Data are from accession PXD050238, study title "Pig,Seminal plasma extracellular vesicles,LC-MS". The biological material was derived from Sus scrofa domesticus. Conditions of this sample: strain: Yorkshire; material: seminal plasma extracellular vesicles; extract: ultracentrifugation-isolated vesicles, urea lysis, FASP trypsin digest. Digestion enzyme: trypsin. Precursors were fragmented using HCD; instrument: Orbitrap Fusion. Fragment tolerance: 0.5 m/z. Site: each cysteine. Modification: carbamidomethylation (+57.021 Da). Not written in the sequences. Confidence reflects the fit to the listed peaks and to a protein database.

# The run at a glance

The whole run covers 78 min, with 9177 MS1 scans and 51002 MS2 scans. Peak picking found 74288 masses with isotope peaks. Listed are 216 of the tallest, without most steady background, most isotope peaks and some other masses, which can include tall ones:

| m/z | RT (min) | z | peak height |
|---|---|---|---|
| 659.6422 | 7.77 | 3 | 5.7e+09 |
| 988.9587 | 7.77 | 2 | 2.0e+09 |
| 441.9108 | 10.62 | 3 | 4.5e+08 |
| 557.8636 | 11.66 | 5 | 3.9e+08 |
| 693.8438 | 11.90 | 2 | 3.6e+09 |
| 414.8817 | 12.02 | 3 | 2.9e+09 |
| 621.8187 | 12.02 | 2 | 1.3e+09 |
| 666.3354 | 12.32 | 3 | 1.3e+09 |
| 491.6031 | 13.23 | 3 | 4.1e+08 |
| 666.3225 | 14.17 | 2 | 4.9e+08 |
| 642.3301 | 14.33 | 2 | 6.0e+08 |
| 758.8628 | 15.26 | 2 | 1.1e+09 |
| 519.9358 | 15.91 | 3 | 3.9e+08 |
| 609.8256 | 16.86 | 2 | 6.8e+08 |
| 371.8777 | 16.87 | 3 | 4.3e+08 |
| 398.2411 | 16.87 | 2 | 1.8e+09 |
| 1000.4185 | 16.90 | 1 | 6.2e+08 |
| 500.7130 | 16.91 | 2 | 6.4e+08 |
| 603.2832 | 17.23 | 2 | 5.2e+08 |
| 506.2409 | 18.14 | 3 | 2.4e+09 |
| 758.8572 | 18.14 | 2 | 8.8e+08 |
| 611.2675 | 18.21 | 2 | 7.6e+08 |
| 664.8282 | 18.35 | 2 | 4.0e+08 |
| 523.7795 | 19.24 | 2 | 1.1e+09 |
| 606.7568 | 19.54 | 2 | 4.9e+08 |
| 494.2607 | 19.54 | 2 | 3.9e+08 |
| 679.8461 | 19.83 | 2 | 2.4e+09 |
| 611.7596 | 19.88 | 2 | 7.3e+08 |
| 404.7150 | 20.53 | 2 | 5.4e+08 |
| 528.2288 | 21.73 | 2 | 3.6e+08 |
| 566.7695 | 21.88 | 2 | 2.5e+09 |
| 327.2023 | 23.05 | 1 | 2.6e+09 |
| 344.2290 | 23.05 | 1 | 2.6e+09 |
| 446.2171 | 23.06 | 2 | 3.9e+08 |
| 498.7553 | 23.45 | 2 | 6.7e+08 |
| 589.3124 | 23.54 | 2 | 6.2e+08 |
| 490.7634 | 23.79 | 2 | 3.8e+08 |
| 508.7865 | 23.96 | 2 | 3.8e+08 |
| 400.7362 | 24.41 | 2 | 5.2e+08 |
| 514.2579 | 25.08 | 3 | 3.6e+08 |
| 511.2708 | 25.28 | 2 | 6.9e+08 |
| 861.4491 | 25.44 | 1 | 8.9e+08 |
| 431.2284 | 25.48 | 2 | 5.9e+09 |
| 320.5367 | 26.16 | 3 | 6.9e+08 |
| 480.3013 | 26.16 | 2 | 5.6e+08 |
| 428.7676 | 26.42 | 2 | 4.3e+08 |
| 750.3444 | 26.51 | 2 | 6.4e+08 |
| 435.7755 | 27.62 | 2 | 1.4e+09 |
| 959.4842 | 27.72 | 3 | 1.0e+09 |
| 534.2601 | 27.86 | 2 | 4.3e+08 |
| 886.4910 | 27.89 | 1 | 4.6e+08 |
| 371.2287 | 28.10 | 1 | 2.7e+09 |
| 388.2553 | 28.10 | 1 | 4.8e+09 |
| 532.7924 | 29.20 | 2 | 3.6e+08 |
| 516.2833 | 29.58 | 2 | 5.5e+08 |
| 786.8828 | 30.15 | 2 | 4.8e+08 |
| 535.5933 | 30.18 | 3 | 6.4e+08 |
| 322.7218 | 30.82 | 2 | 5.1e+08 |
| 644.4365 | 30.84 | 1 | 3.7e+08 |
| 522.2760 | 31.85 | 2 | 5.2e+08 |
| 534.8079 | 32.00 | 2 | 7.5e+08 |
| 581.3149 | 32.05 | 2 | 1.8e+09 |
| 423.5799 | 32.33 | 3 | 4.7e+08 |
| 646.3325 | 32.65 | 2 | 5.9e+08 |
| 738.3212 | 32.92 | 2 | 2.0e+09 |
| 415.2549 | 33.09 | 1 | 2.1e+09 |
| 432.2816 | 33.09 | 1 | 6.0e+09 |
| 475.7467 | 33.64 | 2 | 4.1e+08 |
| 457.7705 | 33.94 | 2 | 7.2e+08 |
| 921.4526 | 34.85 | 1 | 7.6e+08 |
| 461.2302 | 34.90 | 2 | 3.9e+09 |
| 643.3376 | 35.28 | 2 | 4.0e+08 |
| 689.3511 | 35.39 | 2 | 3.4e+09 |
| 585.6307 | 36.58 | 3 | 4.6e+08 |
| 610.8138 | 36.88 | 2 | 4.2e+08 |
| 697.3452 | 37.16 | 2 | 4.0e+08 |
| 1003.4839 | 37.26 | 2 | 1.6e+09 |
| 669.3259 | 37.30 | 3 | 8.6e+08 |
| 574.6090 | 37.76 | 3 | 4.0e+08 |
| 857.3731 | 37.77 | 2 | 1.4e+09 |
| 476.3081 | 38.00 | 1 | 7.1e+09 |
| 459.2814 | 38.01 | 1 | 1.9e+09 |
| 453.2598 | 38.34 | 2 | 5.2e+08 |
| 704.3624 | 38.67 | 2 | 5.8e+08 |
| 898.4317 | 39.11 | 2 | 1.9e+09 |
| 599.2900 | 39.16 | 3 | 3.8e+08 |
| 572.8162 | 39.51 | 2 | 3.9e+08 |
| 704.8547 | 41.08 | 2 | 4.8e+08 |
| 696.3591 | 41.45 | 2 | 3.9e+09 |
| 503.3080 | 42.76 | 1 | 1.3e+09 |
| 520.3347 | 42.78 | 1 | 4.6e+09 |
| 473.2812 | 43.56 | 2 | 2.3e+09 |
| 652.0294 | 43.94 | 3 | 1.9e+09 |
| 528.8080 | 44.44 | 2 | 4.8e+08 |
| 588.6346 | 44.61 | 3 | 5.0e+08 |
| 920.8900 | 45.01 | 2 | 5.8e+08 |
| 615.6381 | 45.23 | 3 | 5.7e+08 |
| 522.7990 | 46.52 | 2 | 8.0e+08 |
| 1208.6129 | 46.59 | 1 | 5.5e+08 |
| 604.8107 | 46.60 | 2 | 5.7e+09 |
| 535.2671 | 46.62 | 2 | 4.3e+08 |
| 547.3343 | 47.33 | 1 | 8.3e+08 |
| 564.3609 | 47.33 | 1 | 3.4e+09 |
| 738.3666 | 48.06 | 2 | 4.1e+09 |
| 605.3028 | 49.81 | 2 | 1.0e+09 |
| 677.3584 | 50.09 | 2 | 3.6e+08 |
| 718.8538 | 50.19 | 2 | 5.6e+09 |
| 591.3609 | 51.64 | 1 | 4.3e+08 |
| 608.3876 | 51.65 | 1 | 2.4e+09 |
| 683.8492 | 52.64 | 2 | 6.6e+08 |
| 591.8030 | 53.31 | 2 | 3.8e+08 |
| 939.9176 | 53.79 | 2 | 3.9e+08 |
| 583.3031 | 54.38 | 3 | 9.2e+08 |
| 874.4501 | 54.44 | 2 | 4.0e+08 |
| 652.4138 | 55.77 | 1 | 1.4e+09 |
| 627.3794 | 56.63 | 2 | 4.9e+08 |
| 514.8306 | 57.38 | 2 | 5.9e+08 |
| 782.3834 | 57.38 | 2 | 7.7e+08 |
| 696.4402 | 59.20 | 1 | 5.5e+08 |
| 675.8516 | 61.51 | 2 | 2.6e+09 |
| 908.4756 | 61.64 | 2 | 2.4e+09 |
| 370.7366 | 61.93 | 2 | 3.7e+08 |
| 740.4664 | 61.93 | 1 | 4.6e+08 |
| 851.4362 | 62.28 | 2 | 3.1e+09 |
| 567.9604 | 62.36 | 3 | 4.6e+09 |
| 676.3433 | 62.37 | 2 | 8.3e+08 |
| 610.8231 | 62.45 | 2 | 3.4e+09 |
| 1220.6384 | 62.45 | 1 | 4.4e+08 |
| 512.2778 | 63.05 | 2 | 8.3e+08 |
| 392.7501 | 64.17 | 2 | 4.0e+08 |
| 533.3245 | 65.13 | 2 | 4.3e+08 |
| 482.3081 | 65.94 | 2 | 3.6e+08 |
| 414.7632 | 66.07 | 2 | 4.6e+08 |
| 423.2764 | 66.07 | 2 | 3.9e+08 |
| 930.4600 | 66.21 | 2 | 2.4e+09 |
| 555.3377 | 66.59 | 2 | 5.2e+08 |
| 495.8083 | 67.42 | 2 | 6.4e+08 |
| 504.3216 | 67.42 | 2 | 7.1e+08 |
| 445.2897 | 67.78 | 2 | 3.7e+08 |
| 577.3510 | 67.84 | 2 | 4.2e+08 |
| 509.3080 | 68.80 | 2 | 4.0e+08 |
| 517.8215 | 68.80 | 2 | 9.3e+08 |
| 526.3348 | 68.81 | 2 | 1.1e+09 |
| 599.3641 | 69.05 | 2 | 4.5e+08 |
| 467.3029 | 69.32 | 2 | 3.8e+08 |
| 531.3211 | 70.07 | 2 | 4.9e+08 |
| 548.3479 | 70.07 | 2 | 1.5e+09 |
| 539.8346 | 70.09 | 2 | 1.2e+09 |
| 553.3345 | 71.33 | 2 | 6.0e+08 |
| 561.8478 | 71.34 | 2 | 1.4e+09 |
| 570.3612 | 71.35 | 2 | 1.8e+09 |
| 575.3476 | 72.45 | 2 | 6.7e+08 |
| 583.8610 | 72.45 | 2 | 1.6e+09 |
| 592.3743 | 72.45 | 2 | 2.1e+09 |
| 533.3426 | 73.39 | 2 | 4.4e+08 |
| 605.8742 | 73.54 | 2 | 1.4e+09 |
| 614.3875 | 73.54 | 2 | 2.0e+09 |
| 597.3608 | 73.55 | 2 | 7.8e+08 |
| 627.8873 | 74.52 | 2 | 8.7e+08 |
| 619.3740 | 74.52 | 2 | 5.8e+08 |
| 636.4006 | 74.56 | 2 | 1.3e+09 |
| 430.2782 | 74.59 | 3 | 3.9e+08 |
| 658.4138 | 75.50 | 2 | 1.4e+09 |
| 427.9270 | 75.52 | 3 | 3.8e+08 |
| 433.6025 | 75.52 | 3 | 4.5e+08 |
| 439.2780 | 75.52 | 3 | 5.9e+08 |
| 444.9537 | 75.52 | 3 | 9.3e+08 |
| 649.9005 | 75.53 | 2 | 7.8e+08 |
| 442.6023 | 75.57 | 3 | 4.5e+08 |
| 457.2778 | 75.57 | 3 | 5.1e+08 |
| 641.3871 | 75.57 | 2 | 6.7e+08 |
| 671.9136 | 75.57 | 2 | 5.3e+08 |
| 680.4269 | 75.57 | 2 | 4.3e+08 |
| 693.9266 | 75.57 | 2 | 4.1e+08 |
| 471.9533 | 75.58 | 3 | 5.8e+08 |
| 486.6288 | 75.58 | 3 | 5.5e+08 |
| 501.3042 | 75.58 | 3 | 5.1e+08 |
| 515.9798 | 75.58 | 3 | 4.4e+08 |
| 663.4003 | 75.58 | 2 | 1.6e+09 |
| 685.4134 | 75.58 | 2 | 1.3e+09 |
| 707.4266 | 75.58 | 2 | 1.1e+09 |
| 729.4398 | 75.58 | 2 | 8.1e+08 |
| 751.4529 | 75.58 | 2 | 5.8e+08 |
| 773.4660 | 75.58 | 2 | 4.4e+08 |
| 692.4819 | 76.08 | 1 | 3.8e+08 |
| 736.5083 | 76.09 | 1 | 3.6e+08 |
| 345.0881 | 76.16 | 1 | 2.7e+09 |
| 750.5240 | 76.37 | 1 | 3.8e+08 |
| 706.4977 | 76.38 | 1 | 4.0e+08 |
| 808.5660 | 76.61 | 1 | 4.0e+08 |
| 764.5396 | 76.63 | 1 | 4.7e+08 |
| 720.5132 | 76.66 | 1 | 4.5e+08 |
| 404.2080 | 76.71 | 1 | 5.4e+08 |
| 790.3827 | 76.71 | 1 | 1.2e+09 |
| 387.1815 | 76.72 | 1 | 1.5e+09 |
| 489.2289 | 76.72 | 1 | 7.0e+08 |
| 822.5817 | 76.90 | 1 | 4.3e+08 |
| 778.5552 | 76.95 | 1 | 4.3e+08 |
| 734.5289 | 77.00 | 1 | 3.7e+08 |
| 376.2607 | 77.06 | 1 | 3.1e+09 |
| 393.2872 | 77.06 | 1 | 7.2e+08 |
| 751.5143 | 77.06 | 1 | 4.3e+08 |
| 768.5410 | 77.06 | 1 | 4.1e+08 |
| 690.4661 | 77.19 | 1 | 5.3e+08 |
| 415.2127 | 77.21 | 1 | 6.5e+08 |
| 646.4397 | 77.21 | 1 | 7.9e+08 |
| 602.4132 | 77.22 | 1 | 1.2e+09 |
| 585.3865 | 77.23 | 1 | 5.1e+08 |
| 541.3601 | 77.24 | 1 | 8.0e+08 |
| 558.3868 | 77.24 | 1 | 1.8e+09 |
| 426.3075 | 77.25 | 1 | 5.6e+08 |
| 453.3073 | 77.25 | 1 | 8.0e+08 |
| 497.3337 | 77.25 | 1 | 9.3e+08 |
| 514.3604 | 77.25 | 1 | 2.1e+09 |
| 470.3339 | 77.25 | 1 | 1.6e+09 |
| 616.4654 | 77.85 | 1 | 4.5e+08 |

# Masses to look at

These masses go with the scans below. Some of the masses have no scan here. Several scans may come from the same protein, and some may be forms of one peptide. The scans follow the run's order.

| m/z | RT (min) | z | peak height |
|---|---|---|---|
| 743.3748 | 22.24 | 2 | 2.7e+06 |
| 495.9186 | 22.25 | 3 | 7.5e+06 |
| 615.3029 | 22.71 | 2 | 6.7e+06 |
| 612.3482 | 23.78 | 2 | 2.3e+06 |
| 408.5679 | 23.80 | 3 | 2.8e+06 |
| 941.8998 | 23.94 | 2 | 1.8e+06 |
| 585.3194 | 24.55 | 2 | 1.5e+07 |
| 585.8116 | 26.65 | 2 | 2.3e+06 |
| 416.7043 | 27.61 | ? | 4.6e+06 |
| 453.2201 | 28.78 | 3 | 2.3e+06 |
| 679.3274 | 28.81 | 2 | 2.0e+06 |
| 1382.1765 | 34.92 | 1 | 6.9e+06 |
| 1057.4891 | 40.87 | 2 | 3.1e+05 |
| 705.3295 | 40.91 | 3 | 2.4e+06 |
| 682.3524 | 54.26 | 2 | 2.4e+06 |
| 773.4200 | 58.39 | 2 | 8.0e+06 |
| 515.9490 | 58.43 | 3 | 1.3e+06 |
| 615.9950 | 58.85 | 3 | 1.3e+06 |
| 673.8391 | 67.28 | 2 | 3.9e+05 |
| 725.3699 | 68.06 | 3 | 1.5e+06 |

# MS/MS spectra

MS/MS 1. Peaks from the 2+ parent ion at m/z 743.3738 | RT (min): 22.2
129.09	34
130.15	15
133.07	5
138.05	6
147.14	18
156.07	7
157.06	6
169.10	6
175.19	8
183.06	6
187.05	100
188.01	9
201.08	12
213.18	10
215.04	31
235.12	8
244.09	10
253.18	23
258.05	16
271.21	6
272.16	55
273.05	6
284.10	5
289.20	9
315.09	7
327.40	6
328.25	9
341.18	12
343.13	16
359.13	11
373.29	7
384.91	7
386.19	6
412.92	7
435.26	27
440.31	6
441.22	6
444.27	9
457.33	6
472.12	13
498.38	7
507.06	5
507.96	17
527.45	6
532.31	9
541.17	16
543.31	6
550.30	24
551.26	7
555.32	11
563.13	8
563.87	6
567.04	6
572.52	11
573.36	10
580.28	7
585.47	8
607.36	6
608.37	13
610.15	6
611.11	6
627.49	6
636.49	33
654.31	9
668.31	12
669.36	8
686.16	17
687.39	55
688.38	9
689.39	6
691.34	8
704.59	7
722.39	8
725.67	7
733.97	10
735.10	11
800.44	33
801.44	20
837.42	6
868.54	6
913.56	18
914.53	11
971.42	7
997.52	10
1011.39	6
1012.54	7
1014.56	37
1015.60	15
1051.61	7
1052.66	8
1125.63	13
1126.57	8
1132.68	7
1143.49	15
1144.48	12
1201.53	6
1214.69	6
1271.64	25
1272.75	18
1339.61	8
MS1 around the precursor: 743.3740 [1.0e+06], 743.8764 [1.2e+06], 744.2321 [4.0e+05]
Annotation:
147.14	y1 +K
435.26	y3 +CK
550.30	y4 +D
687.39	y5 +H
800.44	y6 +L
913.56	y7 +L
457.33	y7²⁺
1014.56	y8 +T
507.96	y8²⁺
1143.49	y9 +E
572.52	y9²⁺
1214.69	y10 +A
1271.64	y11 +G
636.49	y11²⁺
686.16	y12²⁺ +V
215.04	b2 +DV
272.16	b3 +G
343.13	b4 +A
472.12	b5 +E
1051.61	b10
1339.61	b12 +CK
129.09	y1-H2O
532.31	y4-H2O
997.52	y8-NH3
1125.63	y9-H2O
555.32	b6-H2O
668.31	b7-H2O
187.05	a2
244.09	a3
444.27	a5
551.26	y4 13C
688.38	y5 13C
801.44	y6 13C
914.53	y7 13C
1015.60	y8 13C
1144.48	y9 13C
1272.75	y11 13C
Peptide: DVGAETLLHDCKK
Confidence: 0.99

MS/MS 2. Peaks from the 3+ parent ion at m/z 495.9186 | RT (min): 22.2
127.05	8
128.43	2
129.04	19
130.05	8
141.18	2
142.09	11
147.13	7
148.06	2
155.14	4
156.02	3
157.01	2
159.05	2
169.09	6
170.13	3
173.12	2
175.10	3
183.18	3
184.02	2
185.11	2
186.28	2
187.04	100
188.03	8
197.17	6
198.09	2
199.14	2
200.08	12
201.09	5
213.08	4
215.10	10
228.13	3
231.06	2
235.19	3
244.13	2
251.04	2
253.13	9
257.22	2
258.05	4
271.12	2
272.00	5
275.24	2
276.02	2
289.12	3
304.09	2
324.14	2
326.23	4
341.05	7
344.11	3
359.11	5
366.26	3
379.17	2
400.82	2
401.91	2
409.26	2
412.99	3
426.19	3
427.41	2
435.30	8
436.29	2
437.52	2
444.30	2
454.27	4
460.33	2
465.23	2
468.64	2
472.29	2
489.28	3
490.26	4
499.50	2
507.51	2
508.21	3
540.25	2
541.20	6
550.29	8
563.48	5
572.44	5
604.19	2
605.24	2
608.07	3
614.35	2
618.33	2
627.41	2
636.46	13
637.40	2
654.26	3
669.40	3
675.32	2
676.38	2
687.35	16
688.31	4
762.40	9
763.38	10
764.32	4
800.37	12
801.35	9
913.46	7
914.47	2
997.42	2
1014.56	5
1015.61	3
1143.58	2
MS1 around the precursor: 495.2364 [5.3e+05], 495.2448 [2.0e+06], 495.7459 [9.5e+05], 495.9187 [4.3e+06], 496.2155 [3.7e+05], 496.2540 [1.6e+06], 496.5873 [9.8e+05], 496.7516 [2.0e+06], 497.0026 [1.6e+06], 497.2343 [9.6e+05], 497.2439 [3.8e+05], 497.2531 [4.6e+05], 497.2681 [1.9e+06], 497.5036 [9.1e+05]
Same neutral mass as scan 1, at another charge and at about the same time. Recurring here: scan 1's y4, y5, y6, y7, y8, y9, y9²⁺ and y11²⁺.
Annotation:
147.13	y1 +K
435.30	y3 +CK
550.29	y4 +D
687.35	y5 +H
800.37	y6 +L
913.46	y7 +L
1014.56	y8 +T
1143.58	y9 +E
572.44	y9²⁺
636.46	y11²⁺ +GA
215.10	b2 +DV
472.29	b5 +GAE
129.04	y1-H2O
187.04	a2
436.29	y3 13C
688.31	y5 13C
914.47	y7 13C
1015.61	y8 13C
Peptide: DVGAETLLHDCKK
Confidence: 0.99

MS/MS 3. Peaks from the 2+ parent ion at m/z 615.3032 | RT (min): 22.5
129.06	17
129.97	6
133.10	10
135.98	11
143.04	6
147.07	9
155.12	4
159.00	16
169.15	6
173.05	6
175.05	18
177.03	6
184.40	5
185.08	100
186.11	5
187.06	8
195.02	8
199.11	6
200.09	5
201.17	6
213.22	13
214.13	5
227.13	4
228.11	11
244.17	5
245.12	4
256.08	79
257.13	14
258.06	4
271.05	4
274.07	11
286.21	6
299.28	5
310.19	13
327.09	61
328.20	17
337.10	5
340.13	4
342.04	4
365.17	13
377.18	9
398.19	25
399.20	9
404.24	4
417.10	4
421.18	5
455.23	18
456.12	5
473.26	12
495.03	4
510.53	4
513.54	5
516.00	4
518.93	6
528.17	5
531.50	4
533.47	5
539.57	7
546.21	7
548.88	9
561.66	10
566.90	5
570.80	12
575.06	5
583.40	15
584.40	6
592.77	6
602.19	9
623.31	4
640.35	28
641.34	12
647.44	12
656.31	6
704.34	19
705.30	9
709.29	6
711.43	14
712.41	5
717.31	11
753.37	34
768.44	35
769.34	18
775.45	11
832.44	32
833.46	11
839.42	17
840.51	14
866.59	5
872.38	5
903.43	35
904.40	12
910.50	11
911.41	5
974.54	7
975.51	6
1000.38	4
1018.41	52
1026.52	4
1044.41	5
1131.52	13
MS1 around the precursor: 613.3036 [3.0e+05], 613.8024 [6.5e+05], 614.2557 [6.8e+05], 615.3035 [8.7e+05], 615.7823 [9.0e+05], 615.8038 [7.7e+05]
Annotation:
175.05	y1 +R
274.07	y2 +V
421.18	y3 +M(ox)
647.44	y5 +PE
704.34	y6 +G
775.45	y7 +A
832.44	y8 +G
903.43	y9 +A
974.54	y10 +A
185.08	b2 +(ac)-AA
256.08	b3 +A
327.09	b4 +A
398.19	b5 +A
455.23	b6 +G
583.40	b8 +AG
404.24	y3-NH3
228.11	a3
399.20	b5 13C
456.12	b6 13C
584.40	b8 13C
705.30	y6 13C
833.46	y8 13C
904.40	y9 13C
975.51	y10 13C
Peptide: (ac)-AAAAAGAGPEM(ox)VR
Confidence: 0.99

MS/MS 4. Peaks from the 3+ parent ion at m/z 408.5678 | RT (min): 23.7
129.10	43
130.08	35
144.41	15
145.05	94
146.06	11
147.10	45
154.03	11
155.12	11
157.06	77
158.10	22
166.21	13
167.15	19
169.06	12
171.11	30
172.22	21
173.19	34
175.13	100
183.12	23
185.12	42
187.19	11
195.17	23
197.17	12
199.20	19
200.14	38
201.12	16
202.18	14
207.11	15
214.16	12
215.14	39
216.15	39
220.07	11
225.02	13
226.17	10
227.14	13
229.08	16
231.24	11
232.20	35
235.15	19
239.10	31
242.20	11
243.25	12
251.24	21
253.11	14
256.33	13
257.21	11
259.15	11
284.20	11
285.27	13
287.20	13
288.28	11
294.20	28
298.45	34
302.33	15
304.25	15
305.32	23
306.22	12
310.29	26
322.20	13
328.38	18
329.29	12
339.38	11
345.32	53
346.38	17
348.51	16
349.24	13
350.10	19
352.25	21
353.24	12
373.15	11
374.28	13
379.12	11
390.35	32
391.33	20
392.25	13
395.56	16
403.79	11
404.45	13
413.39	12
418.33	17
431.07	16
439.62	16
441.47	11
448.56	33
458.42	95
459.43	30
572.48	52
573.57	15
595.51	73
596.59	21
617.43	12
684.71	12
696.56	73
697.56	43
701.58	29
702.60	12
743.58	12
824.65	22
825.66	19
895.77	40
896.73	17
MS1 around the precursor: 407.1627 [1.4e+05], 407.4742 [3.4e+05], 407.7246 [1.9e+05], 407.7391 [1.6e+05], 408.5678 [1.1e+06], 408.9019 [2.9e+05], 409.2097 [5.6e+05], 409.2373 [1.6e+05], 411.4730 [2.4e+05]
Annotation:
175.13	y1 +R
232.20	y2 +G
345.32	y3 +L
173.19	y3²⁺
458.42	y4 +L
595.51	y5 +H
298.45	y5²⁺
696.56	y6 +T
824.65	y7 +Q
895.77	y8 +A
448.56	y8²⁺
145.05	b2 +SG
459.43	y4 13C
596.59	y5 13C
697.56	y6 13C
896.73	y8 13C
Peptide: SGAIAQTHLLGR
Confidence: 0.99

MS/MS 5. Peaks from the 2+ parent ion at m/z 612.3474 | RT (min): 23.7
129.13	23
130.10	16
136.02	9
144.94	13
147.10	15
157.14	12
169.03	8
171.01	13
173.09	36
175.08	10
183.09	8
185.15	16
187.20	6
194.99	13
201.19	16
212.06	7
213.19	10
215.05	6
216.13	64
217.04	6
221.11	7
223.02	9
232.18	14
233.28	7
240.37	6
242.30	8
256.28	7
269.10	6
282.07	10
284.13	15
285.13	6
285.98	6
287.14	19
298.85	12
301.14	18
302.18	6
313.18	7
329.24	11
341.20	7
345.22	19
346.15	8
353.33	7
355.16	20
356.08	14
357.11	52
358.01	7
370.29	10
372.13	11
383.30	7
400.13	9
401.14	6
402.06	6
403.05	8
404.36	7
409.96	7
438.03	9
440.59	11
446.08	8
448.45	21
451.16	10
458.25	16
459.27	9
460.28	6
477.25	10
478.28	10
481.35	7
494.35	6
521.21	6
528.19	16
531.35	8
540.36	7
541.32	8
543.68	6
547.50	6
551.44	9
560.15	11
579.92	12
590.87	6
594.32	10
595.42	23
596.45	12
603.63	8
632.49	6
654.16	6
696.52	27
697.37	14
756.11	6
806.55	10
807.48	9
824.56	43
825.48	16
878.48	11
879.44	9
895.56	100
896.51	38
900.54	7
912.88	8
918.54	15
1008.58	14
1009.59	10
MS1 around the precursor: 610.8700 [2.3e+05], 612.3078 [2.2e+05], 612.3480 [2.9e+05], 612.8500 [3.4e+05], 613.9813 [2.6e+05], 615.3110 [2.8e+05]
Same neutral mass as scan 4, in a different charge state and at about the same time. Shared peaks include scan 4's y2, y3, y4, y5, y6, y7, y8 and y8²⁺.
Annotation:
175.08	y1 +R
232.18	y2 +G
345.22	y3 +L
458.25	y4 +L
595.42	y5 +H
696.52	y6 +T
824.56	y7 +Q
895.56	y8 +A
448.45	y8²⁺
1008.58	y9 +I
540.36	y10²⁺ +A
216.13	b3 +SGA
329.24	b4 +I
400.13	b5 +A
157.14	y1-H2O
878.48	y8-NH3
301.14	a4
596.45	y5 13C
697.37	y6 13C
825.48	y7 13C
896.51	y8 13C
1009.59	y9 13C
Peptide: SGAIAQTHLLGR
Confidence: 0.99

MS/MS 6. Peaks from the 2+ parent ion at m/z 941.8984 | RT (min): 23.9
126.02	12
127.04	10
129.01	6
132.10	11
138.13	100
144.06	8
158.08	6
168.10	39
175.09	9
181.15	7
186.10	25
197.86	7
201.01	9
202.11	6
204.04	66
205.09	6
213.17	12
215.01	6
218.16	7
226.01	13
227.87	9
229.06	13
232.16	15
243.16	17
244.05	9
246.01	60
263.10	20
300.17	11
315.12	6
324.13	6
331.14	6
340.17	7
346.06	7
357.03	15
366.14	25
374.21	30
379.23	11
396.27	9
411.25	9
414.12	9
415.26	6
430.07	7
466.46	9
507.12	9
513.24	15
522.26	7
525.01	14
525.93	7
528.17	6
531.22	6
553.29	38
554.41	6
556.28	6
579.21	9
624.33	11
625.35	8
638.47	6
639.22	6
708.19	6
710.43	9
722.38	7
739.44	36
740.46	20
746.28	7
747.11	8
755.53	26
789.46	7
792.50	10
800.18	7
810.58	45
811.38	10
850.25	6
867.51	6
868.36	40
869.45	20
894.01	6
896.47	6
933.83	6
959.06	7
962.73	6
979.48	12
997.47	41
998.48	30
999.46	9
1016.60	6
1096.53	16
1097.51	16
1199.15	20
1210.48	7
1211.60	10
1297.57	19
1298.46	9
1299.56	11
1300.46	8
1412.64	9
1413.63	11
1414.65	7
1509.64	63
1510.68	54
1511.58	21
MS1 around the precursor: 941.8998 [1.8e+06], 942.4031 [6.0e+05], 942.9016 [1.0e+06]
Annotation:
175.09	y1 +R
232.16	y2 +G
379.23	y3 +F
553.29	y5 +SS
739.44	y7 +GE
868.36	y8 +E
997.47	y9 +E
1096.53	y10 +V
1210.48	y11 +N
1297.57	y12 +S
1412.64	y13 +D
1509.64	y14 +P
755.53	y14²⁺
246.01	b2 +MN
374.21	b3 +Q
158.08	y1-NH3
722.38	y7-NH3
810.58	y15-H2O²⁺
229.06	b2-NH3
218.16	a2
346.06	a3
554.41	y5 13C
740.46	y7 13C
869.45	y8 13C
998.48	y9 13C
1298.46	y12 13C
1510.68	y14 13C
Peptide: MNQPDSNVEEGESSFGR
Confidence: 0.99

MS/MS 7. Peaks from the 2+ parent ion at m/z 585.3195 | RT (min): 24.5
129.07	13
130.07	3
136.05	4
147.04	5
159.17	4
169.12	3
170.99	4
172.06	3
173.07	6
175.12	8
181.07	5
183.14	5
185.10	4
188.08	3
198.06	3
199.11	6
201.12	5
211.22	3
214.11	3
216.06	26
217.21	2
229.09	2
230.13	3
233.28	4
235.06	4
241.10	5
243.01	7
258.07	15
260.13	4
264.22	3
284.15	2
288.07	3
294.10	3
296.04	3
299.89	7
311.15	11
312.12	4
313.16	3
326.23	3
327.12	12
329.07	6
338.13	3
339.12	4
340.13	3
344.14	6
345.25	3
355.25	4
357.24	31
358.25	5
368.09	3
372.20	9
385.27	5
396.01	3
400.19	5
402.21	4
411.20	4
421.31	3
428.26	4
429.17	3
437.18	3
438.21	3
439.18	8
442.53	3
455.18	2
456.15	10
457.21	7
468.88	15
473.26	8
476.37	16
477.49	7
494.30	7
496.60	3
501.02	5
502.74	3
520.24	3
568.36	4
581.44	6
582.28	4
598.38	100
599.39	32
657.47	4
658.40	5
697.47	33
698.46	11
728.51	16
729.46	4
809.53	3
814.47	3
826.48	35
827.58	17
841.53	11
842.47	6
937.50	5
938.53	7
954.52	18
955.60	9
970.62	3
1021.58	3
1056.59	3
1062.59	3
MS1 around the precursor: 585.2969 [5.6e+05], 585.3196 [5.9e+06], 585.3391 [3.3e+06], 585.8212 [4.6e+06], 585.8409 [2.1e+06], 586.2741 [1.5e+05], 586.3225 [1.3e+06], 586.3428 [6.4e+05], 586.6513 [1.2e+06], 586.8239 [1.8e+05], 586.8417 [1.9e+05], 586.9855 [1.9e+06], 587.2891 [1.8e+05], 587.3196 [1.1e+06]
Annotation:
175.12	y1 +R
402.21	y3 +NI
598.38	y5 +PV
697.47	y6 +V
826.48	y7 +E
954.52	y8 +Q
216.06	b2 +TN
344.14	b3 +Q
473.26	b4 +E
385.27	y3-NH3
937.50	y8-NH3
468.88	y8-H2O²⁺
198.06	b2-H2O
199.11	b2-NH3
326.23	b3-H2O
327.12	b3-NH3
455.18	b4-H2O
456.15	b4-NH3
188.08	a2
599.39	y5 13C
698.46	y6 13C
827.58	y7 13C
955.60	y8 13C
Peptide: TNQEVPVNIR
Confidence: 0.99

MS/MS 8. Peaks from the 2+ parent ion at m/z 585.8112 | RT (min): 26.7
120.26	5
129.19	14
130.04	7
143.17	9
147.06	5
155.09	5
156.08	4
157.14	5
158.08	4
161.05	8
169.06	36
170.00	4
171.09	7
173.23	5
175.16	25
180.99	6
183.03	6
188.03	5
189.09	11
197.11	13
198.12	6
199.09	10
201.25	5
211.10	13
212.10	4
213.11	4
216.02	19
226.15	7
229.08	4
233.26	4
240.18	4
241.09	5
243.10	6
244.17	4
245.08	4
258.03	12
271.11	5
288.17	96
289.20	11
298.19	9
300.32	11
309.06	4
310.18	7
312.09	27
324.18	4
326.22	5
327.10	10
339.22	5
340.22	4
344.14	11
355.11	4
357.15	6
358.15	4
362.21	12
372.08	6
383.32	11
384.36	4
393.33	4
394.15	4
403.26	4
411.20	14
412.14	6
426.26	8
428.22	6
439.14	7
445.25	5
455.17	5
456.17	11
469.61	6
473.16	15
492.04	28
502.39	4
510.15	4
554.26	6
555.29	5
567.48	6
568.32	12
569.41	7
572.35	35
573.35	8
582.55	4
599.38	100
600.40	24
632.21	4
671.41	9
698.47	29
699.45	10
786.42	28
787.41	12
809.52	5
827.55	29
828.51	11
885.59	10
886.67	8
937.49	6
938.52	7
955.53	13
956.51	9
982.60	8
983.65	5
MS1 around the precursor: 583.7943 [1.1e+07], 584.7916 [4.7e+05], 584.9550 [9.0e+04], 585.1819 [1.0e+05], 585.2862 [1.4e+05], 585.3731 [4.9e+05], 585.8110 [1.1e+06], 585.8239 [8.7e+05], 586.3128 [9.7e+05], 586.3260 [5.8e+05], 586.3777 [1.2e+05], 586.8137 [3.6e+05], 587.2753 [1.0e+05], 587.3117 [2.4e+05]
Relative to scan 7, this peptide measures about 0.98 Da heavier. Shared peaks include scan 7's b2, b3, b4 and y1.
Annotation:
175.16	y1 +R
288.17	y2 +I
403.26	y3 +N(deam)
502.39	y4 +V
599.38	y5 +P
300.32	y5²⁺
698.47	y6 +V
827.55	y7 +E
955.53	y8 +Q
216.02	b2 +TN
344.14	b3 +Q
473.16	b4 +E
572.35	b5 +V
157.14	y1-H2O
809.52	y7-H2O
937.49	y8-H2O
938.52	y8-NH3
199.09	b2-NH3
326.22	b3-H2O
327.10	b3-NH3
455.17	b4-H2O
456.17	b4-NH3
554.26	b5-H2O
188.03	a2
445.25	a4
573.35	b5 13C
600.40	y5 13C
699.45	y6 13C
828.51	y7 13C
956.51	y8 13C
Peptide: TNQEVPVN(deam)IR
Confidence: 0.99

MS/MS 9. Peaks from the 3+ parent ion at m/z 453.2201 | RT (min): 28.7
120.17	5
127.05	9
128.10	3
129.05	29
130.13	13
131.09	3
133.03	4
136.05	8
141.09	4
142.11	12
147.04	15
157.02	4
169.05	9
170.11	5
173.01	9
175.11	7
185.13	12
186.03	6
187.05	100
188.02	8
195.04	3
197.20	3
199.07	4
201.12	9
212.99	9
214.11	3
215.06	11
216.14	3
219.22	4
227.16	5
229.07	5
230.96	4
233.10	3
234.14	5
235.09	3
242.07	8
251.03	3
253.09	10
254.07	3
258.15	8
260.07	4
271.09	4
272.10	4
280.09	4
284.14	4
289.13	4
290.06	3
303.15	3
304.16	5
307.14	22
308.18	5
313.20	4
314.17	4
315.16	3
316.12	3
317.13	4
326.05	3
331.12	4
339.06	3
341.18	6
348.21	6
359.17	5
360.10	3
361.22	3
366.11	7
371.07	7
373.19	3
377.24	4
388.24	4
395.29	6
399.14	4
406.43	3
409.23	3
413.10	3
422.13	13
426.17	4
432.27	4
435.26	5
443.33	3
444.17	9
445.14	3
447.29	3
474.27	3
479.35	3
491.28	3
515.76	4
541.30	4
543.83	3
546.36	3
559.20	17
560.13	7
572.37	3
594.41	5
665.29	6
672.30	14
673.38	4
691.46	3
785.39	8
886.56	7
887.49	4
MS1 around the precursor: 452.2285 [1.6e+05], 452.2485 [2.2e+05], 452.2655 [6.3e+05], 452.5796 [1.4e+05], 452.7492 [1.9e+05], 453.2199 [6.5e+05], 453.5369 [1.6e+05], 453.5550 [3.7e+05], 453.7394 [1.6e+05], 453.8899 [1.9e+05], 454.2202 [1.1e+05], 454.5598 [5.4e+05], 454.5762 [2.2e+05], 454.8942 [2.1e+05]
Compared with scan 1, this peptide measures about 128.09 Da lighter. Recurring here: scan 1's b2, b3 and y1. Moved by the same mass: that scan's y3 to 307.14 (y2 here), y4 to 422.13 (y3 here), y5 to 559.20 (y4 here), y6 to 672.30 (y5 here), y7 to 785.39 (y6 here).
Annotation:
147.04	y1 +K
307.14	y2 +C
422.13	y3 +D
559.20	y4 +H
672.30	y5 +L
785.39	y6 +L
215.06	b2 +DV
272.10	b3 +G
129.05	y1-H2O
187.05	a2
444.17	a5 or y7²⁺
560.13	y4 13C
673.38	y5 13C
Peptide: DVGAETLLHDCK
Confidence: 0.99

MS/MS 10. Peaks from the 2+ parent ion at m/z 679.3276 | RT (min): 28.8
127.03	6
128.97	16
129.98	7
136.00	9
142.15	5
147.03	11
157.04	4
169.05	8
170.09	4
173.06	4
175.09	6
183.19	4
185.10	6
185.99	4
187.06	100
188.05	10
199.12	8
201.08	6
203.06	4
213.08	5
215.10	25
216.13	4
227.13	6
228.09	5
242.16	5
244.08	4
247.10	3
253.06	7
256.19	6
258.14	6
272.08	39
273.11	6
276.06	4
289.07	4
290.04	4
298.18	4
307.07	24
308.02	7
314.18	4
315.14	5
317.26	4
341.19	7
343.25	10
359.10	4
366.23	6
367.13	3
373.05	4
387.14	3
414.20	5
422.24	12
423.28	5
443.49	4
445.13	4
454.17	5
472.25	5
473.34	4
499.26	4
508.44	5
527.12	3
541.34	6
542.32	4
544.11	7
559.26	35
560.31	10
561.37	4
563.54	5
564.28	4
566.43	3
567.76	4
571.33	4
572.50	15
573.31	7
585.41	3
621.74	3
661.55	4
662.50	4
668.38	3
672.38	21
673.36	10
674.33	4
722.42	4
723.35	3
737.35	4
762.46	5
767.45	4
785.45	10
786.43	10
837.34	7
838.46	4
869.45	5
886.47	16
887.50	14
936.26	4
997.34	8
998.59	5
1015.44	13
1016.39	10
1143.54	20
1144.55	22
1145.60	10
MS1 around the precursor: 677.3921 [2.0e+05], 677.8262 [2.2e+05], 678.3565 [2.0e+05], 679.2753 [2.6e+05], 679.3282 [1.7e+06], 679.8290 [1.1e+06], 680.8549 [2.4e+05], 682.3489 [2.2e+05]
The same neutral mass as scan 9, in a different charge state and at about the same time. Shared peaks include scan 9's b2, b3, y1, y2, y3, y4, y5 and y6.
Annotation:
147.03	y1 +K
307.07	y2 +C
422.24	y3 +D
559.26	y4 +H
672.38	y5 +L
785.45	y6 +L
886.47	y7 +T
1015.44	y8 +E
1143.54	y10 +GA
572.50	y10²⁺
215.10	b2 +DV
272.08	b3 +G
343.25	b4 +A
472.25	b5 +E
128.97	y1-H2O
767.45	y6-H2O
869.45	y7-NH3
997.34	y8-H2O
454.17	b5-H2O
668.38	b7-H2O
187.06	a2
244.08	a3
315.14	a4
423.28	y3 13C
560.31	y4 13C
673.36	y5 13C
1016.39	y8 13C
Peptide: DVGAETLLHDCK
Confidence: 0.99

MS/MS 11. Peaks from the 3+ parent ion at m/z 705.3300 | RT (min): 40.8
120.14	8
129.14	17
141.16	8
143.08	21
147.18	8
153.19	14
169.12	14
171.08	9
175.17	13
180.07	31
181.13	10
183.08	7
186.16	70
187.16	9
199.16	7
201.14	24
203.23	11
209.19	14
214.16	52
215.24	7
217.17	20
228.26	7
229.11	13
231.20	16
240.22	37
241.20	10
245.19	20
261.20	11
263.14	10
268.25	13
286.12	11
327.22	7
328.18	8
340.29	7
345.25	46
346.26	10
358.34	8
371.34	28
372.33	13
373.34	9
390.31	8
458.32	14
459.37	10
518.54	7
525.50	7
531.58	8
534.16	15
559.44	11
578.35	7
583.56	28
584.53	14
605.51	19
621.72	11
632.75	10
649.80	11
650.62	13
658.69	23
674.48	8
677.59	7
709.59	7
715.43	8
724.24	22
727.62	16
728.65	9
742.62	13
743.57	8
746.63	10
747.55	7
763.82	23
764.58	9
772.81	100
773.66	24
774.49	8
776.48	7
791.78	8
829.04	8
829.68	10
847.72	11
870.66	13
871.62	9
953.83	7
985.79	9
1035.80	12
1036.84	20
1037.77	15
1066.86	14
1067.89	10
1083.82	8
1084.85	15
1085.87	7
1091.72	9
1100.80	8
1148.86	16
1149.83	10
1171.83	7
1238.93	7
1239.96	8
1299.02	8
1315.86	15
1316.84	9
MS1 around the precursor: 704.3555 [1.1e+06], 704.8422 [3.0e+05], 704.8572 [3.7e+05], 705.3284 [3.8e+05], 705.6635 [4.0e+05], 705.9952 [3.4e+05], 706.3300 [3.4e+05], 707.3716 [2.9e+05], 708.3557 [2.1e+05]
Annotation:
147.18	y1 +K
390.31	y3 +NE
518.54	y4 +Q
605.51	y5 +S
742.62	y6 +H
870.66	y8 +GA
1171.83	y11 +ADD
1315.86	y13 +GS
658.69	y13²⁺
724.24	y14²⁺ +M
772.81	y15²⁺ +P
829.04	y16²⁺ +L
214.16	b2 +NV
345.25	b3 +M
458.32	b4 +L
129.14	y1-H2O
327.22	b3-H2O
328.18	b3-NH3
746.63	b15-H2O²⁺
186.16	a2
743.57	y6 13C
1316.84	y13 13C
Peptide: NVMLLPMGSADDGAHSQNEK
Confidence: 0.99

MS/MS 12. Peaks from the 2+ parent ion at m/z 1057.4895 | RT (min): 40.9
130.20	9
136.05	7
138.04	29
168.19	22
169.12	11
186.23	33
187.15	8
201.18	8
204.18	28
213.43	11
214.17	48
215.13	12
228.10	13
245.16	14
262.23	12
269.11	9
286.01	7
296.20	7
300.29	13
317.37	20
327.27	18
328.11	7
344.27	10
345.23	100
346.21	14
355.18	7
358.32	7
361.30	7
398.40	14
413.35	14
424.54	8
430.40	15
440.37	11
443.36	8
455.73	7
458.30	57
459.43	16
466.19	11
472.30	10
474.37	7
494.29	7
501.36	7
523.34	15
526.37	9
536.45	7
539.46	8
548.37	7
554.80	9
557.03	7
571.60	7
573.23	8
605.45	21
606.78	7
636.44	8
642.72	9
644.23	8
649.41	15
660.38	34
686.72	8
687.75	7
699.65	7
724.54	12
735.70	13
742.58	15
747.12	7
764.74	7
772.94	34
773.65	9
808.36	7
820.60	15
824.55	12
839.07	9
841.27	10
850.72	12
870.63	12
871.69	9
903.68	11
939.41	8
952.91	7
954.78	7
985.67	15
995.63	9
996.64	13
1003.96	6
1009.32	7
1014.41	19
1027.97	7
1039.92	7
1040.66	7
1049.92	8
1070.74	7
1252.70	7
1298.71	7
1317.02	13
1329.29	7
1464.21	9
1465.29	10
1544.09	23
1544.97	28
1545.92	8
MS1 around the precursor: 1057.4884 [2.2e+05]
Same neutral mass as scan 11, at another charge and at about the same time. Recurring here: that scan's b2, b3, b4, y5, y6 and y8.
Annotation:
605.45	y5
742.58	y6 +H
870.63	y8 +GA
985.67	y9 +D
214.17	b2 +NV
345.23	b3 +M
458.30	b4 +L
571.60	b5 +L
130.20	y1-NH3
501.36	y4-NH3
1298.71	y13-NH3
327.27	b3-H2O
440.37	b4-H2O
996.64	b10-H2O
186.23	a2
317.37	a3
430.40	a4
459.43	b4 13C
871.69	y8 13C
Peptide: NVMLLPMGSADDGAHSQNEK
Confidence: 0.90

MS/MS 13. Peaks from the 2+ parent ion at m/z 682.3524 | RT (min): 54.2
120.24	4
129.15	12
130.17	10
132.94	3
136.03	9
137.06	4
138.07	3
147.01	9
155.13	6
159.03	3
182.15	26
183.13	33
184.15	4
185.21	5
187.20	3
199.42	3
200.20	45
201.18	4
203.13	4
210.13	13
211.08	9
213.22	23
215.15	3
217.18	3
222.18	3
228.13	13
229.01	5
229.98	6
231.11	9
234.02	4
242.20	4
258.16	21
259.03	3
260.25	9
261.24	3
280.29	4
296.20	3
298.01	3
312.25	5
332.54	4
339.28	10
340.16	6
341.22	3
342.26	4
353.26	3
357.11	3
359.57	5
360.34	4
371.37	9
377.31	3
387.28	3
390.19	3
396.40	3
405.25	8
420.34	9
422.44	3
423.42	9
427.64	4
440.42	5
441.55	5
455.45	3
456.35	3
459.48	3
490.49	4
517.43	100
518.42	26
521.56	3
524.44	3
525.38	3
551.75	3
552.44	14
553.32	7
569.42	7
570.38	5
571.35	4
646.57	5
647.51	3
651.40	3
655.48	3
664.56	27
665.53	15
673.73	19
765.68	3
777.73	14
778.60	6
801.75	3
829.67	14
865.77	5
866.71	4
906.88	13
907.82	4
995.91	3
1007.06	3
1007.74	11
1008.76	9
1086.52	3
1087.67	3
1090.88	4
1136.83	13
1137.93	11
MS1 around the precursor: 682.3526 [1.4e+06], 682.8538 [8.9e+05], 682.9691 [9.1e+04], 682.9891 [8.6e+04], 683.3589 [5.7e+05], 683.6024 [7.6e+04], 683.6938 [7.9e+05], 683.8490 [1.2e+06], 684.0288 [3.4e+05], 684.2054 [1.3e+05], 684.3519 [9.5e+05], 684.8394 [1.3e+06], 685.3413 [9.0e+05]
Annotation:
260.25	y2 +LK
420.34	y3 +C
517.43	y4 +P
664.56	y5 +F
777.73	y6 +L
906.88	y7 +E
1007.74	y8 +T
1136.83	y9 +E
228.13	b2 +QV
129.15	y1-H2O
210.13	b2-H2O
339.28	b3-H2O
440.42	b4-H2O
569.42	b5-H2O
829.67	b7-H2O
200.20	a2
673.73	precursor-H2O²⁺
120.24	Imm-F
518.42	y4 13C
665.53	y5 13C
778.60	y6 13C
907.82	y7 13C
1137.93	y9 13C
Peptide: QVETELFPCLK
Confidence: 0.99

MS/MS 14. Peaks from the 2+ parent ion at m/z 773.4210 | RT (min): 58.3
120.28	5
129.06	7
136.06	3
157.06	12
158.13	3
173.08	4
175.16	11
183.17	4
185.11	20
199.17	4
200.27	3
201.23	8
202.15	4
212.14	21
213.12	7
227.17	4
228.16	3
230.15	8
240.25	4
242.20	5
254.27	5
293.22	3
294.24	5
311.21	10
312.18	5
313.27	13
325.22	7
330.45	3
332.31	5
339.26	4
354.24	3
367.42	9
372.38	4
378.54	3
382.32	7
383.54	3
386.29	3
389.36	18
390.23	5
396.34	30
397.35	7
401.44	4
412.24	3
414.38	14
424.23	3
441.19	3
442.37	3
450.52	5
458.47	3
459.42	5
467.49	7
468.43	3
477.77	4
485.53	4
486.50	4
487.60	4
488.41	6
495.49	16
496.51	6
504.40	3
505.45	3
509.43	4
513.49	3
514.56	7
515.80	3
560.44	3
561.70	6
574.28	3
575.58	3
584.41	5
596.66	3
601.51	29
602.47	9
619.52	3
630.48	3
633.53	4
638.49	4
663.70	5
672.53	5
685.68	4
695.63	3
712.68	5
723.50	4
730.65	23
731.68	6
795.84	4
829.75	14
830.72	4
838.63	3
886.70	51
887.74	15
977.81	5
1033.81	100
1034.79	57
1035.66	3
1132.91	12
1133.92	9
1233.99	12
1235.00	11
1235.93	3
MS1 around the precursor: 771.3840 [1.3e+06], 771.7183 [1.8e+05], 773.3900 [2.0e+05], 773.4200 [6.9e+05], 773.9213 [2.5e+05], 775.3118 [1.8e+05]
Annotation:
175.16	y1 +R
389.36	y3 +LT
504.40	y4 +D
601.51	y5 +P
730.65	y6 +E
829.75	y7 +V
886.70	y8 +G
1033.81	y9 +F
1132.91	y10 +V
1233.99	y11 +T
185.11	b2 +AL
313.27	b3 +Q
414.38	b4 +T
513.49	b5 +V
372.38	y3-NH3
396.34	b4-H2O
495.49	b5-H2O
485.53	a5
120.28	Imm-F
390.23	y3 13C
602.47	y5 13C
731.68	y6 13C
830.72	y7 13C
887.74	y8 13C
1034.79	y9 13C
1133.92	y10 13C
1235.00	y11 13C
Peptide: ALQTVFGVEPDLTR
Confidence: 0.99

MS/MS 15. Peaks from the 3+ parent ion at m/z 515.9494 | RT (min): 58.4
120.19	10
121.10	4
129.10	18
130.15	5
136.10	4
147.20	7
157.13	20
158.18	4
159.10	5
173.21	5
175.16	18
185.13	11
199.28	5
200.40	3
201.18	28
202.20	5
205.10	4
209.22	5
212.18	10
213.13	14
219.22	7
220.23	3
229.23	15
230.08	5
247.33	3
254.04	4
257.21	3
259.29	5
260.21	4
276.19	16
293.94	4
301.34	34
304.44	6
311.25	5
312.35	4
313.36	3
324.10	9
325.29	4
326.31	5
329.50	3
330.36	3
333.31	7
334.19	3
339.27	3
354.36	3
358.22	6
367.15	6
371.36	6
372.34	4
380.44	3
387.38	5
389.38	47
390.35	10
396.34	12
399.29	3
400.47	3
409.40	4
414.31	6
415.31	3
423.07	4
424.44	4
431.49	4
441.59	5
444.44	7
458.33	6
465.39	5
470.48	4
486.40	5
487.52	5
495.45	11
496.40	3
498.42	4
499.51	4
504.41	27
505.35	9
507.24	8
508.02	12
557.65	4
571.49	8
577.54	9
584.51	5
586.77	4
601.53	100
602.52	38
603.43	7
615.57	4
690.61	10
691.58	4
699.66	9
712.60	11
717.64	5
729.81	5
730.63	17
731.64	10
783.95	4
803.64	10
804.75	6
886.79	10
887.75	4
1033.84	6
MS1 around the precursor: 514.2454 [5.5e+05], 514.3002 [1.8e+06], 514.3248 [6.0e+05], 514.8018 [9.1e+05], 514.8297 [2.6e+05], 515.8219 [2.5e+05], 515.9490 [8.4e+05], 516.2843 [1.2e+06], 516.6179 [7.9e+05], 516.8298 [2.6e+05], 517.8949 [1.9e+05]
Same neutral mass as scan 14, at another charge and at about the same time. Shared peaks include that scan's b2, b4, y1, y3, y4, y5, y6 and y8.
Annotation:
175.16	y1 +R
276.19	y2 +T
389.38	y3 +L
504.41	y4 +D
601.53	y5 +P
301.34	y5²⁺
730.63	y6 +E
886.79	y8 +GV
185.13	b2 +AL
414.31	b4 +QT
717.64	b7 +VFG
712.60	y6-H2O
396.34	b4-H2O
495.45	b5-H2O
120.19	Imm-F
390.35	y3 13C
505.35	y4 13C
602.52	y5 13C
731.64	y6 13C
887.75	y8 13C
Peptide: ALQTVFGVEPDLTR
Confidence: 0.99

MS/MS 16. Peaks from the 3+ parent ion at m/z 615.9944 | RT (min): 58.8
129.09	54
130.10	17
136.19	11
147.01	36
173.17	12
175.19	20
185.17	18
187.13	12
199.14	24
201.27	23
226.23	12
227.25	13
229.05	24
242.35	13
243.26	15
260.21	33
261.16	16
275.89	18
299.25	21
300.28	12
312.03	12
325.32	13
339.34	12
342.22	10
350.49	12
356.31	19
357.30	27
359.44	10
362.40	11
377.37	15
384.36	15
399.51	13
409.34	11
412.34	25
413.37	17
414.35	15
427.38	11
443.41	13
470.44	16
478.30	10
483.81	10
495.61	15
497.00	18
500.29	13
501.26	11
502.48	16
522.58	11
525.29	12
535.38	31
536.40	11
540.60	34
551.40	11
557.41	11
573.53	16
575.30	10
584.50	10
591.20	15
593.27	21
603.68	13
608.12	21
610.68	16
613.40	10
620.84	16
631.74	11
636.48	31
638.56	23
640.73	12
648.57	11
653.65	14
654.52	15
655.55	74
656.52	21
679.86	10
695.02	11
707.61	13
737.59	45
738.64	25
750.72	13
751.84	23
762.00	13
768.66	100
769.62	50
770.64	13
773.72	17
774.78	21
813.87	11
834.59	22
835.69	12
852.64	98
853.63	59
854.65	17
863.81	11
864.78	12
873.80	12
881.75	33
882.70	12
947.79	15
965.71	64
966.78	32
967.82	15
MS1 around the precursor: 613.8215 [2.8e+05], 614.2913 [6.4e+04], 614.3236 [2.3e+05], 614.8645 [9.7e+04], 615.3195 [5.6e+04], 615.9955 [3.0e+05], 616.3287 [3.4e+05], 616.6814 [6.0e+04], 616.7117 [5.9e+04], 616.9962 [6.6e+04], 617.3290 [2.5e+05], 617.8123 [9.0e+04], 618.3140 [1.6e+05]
Annotation:
147.01	y1 +K
260.21	y2 +L
535.38	y4 +CD
636.48	y5 +T
737.59	y6 +T
852.64	y7 +N(deam)
965.71	y8 +L
653.65	y11²⁺ +NLL
655.55	b6
768.66	b7 +L
881.75	b8 +L
339.34	b3-H2O
201.27	a2
357.30	b3 or y3-H2O
536.40	y4 13C
738.64	y6 13C
769.62	b7 13C
853.63	y7 13C
882.70	b8 13C
966.78	y8 13C
Peptide: DLKPSNLLLN(deam)TTCDLK
Confidence: 0.50
Not ruled out: DLKPSNLLIN(deam)TTCDLK (0.50)

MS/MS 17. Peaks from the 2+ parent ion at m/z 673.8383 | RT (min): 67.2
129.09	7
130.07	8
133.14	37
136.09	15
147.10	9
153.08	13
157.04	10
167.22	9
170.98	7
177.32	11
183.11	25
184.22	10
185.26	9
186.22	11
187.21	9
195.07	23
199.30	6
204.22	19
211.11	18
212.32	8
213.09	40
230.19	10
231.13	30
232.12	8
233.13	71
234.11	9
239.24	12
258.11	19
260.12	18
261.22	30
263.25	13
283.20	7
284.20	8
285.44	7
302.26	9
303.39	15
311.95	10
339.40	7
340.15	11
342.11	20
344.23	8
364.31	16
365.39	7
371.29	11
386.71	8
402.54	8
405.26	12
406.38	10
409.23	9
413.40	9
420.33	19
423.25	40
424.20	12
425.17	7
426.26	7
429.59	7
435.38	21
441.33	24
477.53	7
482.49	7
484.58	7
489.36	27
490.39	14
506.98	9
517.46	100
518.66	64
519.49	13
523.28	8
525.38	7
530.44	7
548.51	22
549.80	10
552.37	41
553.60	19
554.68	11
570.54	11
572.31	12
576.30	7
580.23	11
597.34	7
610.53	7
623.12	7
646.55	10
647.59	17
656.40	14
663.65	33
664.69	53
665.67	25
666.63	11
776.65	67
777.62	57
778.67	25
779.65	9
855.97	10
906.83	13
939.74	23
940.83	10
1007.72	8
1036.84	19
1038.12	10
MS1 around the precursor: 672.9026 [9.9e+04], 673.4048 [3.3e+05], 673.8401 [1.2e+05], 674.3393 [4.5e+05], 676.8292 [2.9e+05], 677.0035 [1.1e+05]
Compared with scan 13, this peptide measures about 17.03 Da lighter. Shared peaks include scan 13's y3, y4, y6 and y8.
Annotation:
420.33	y3 +CLK
517.46	y4 +P
777.62	y6 +LF
1007.72	y8 +TE
441.33	b4
570.54	b5 +E
423.25	b4-H2O
552.37	b5-H2O
413.40	a4
424.20	b4-H2O 13C
778.67	y6 13C
Peptide: (pyro)-QVETELFPCLK
Confidence: 0.99

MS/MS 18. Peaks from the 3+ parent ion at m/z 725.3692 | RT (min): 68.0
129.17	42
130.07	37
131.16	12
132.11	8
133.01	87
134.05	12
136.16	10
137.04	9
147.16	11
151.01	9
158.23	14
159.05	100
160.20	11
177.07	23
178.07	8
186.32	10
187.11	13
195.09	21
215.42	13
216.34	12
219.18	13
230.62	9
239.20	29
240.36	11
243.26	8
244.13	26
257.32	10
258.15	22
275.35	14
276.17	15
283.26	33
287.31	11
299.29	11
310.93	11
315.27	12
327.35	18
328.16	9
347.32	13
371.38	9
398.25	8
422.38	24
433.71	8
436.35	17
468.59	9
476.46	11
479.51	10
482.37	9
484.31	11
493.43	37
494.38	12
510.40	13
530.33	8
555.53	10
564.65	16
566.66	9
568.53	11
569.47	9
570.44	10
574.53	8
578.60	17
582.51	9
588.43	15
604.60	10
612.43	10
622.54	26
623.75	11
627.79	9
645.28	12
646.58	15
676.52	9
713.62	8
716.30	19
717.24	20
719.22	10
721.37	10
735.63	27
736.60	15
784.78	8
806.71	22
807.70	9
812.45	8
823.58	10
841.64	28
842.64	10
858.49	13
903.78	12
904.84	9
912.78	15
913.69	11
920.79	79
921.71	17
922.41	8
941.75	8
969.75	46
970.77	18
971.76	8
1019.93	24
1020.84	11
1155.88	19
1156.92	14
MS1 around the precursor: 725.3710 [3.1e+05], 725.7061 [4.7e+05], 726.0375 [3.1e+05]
Annotation:
147.16	y1 +K
275.35	y2 +Q
422.38	y3 +F
493.43	y4 +A
622.54	y5 +E
735.63	y6 +L
806.71	y7 +A
920.79	y8 +N
1019.93	y9 +V
717.24	y13²⁺
129.17	b2 +GA
588.43	b6
912.78	b10
969.75	b11 +G
1155.88	b12 +W
578.60	b12²⁺
327.35	b4-H2O
823.58	b9-H2O
476.46	y4-NH3 or b11-H2O²⁺
841.64	b9 or b17²⁺
159.05	Imm-W
494.38	y4 13C
736.60	y6 13C
807.70	y7 13C
913.69	b10 13C
921.71	y8 13C
970.77	b11 13C
1020.84	y9 13C
1156.92	b12 13C
Peptide: GATDDKGPVAGWVNALEAFQK
Confidence: 0.99

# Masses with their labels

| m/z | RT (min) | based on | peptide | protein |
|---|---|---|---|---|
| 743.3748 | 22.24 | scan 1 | DVGAETLLHDCKK | CNDP2 |
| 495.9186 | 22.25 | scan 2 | DVGAETLLHDCKK | CNDP2 |
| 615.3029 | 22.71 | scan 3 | (ac)-AAAAAGAGPEM(ox)VR | Mitogen-activated protein kinase (A0A4X1V284) |
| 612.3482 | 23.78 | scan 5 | SGAIAQTHLLGR | RAB11FIP2 |
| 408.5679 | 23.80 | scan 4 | SGAIAQTHLLGR | RAB11FIP2 |
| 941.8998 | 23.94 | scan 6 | MNQPDSNVEEGESSFGR | RAB11FIP2 |
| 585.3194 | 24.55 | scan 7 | TNQEVPVNIR | CNDP2 |
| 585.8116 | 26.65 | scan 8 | TNQEVPVN(deam)IR | CNDP2 |
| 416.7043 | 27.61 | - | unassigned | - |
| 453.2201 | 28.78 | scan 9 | DVGAETLLHDCK | CNDP2 |
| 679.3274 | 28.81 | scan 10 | DVGAETLLHDCK | CNDP2 |
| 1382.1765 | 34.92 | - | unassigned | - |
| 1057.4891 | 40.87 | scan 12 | NVMLLPMGSADDGAHSQNEK | CNDP2 |
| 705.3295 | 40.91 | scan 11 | NVMLLPMGSADDGAHSQNEK | CNDP2 |
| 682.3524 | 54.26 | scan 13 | QVETELFPCLK | AKR7A2 |
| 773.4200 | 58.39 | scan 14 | ALQTVFGVEPDLTR | CNDP2 |
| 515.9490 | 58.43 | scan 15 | ALQTVFGVEPDLTR | CNDP2 |
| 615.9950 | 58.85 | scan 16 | DLKPSNLLLN(deam)TTCDLK (I or L uncertain) | Mitogen-activated protein kinase (A0A4X1V284) |
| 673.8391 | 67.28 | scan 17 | (pyro)-QVETELFPCLK | AKR7A2 |
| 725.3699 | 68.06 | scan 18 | GATDDKGPVAGWVNALEAFQK | CNDP2 |

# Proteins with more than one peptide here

- Scans 1, 2, 7, 8, 9, 10, 11, 12, 14, 15 and 18: 6 peptides of Cytosolic non-specific dipeptidase (CNDP2, F1SNL7). These scans cover residues 129-159, 290-302, 400-413 and 431-450 of its 475 residues.
- Scans 3 and 16: 2 peptides of Mitogen-activated protein kinase (A0A4X1V284). These scans cover residues 211-223 and 357-372 of its 568 residues.
- Scans 4, 5 and 6: 2 peptides of Rab11 family-interacting protein 2 (RAB11FIP2, A0A8D1NS37). These scans cover residues 243-254 and 283-299 of its 512 residues.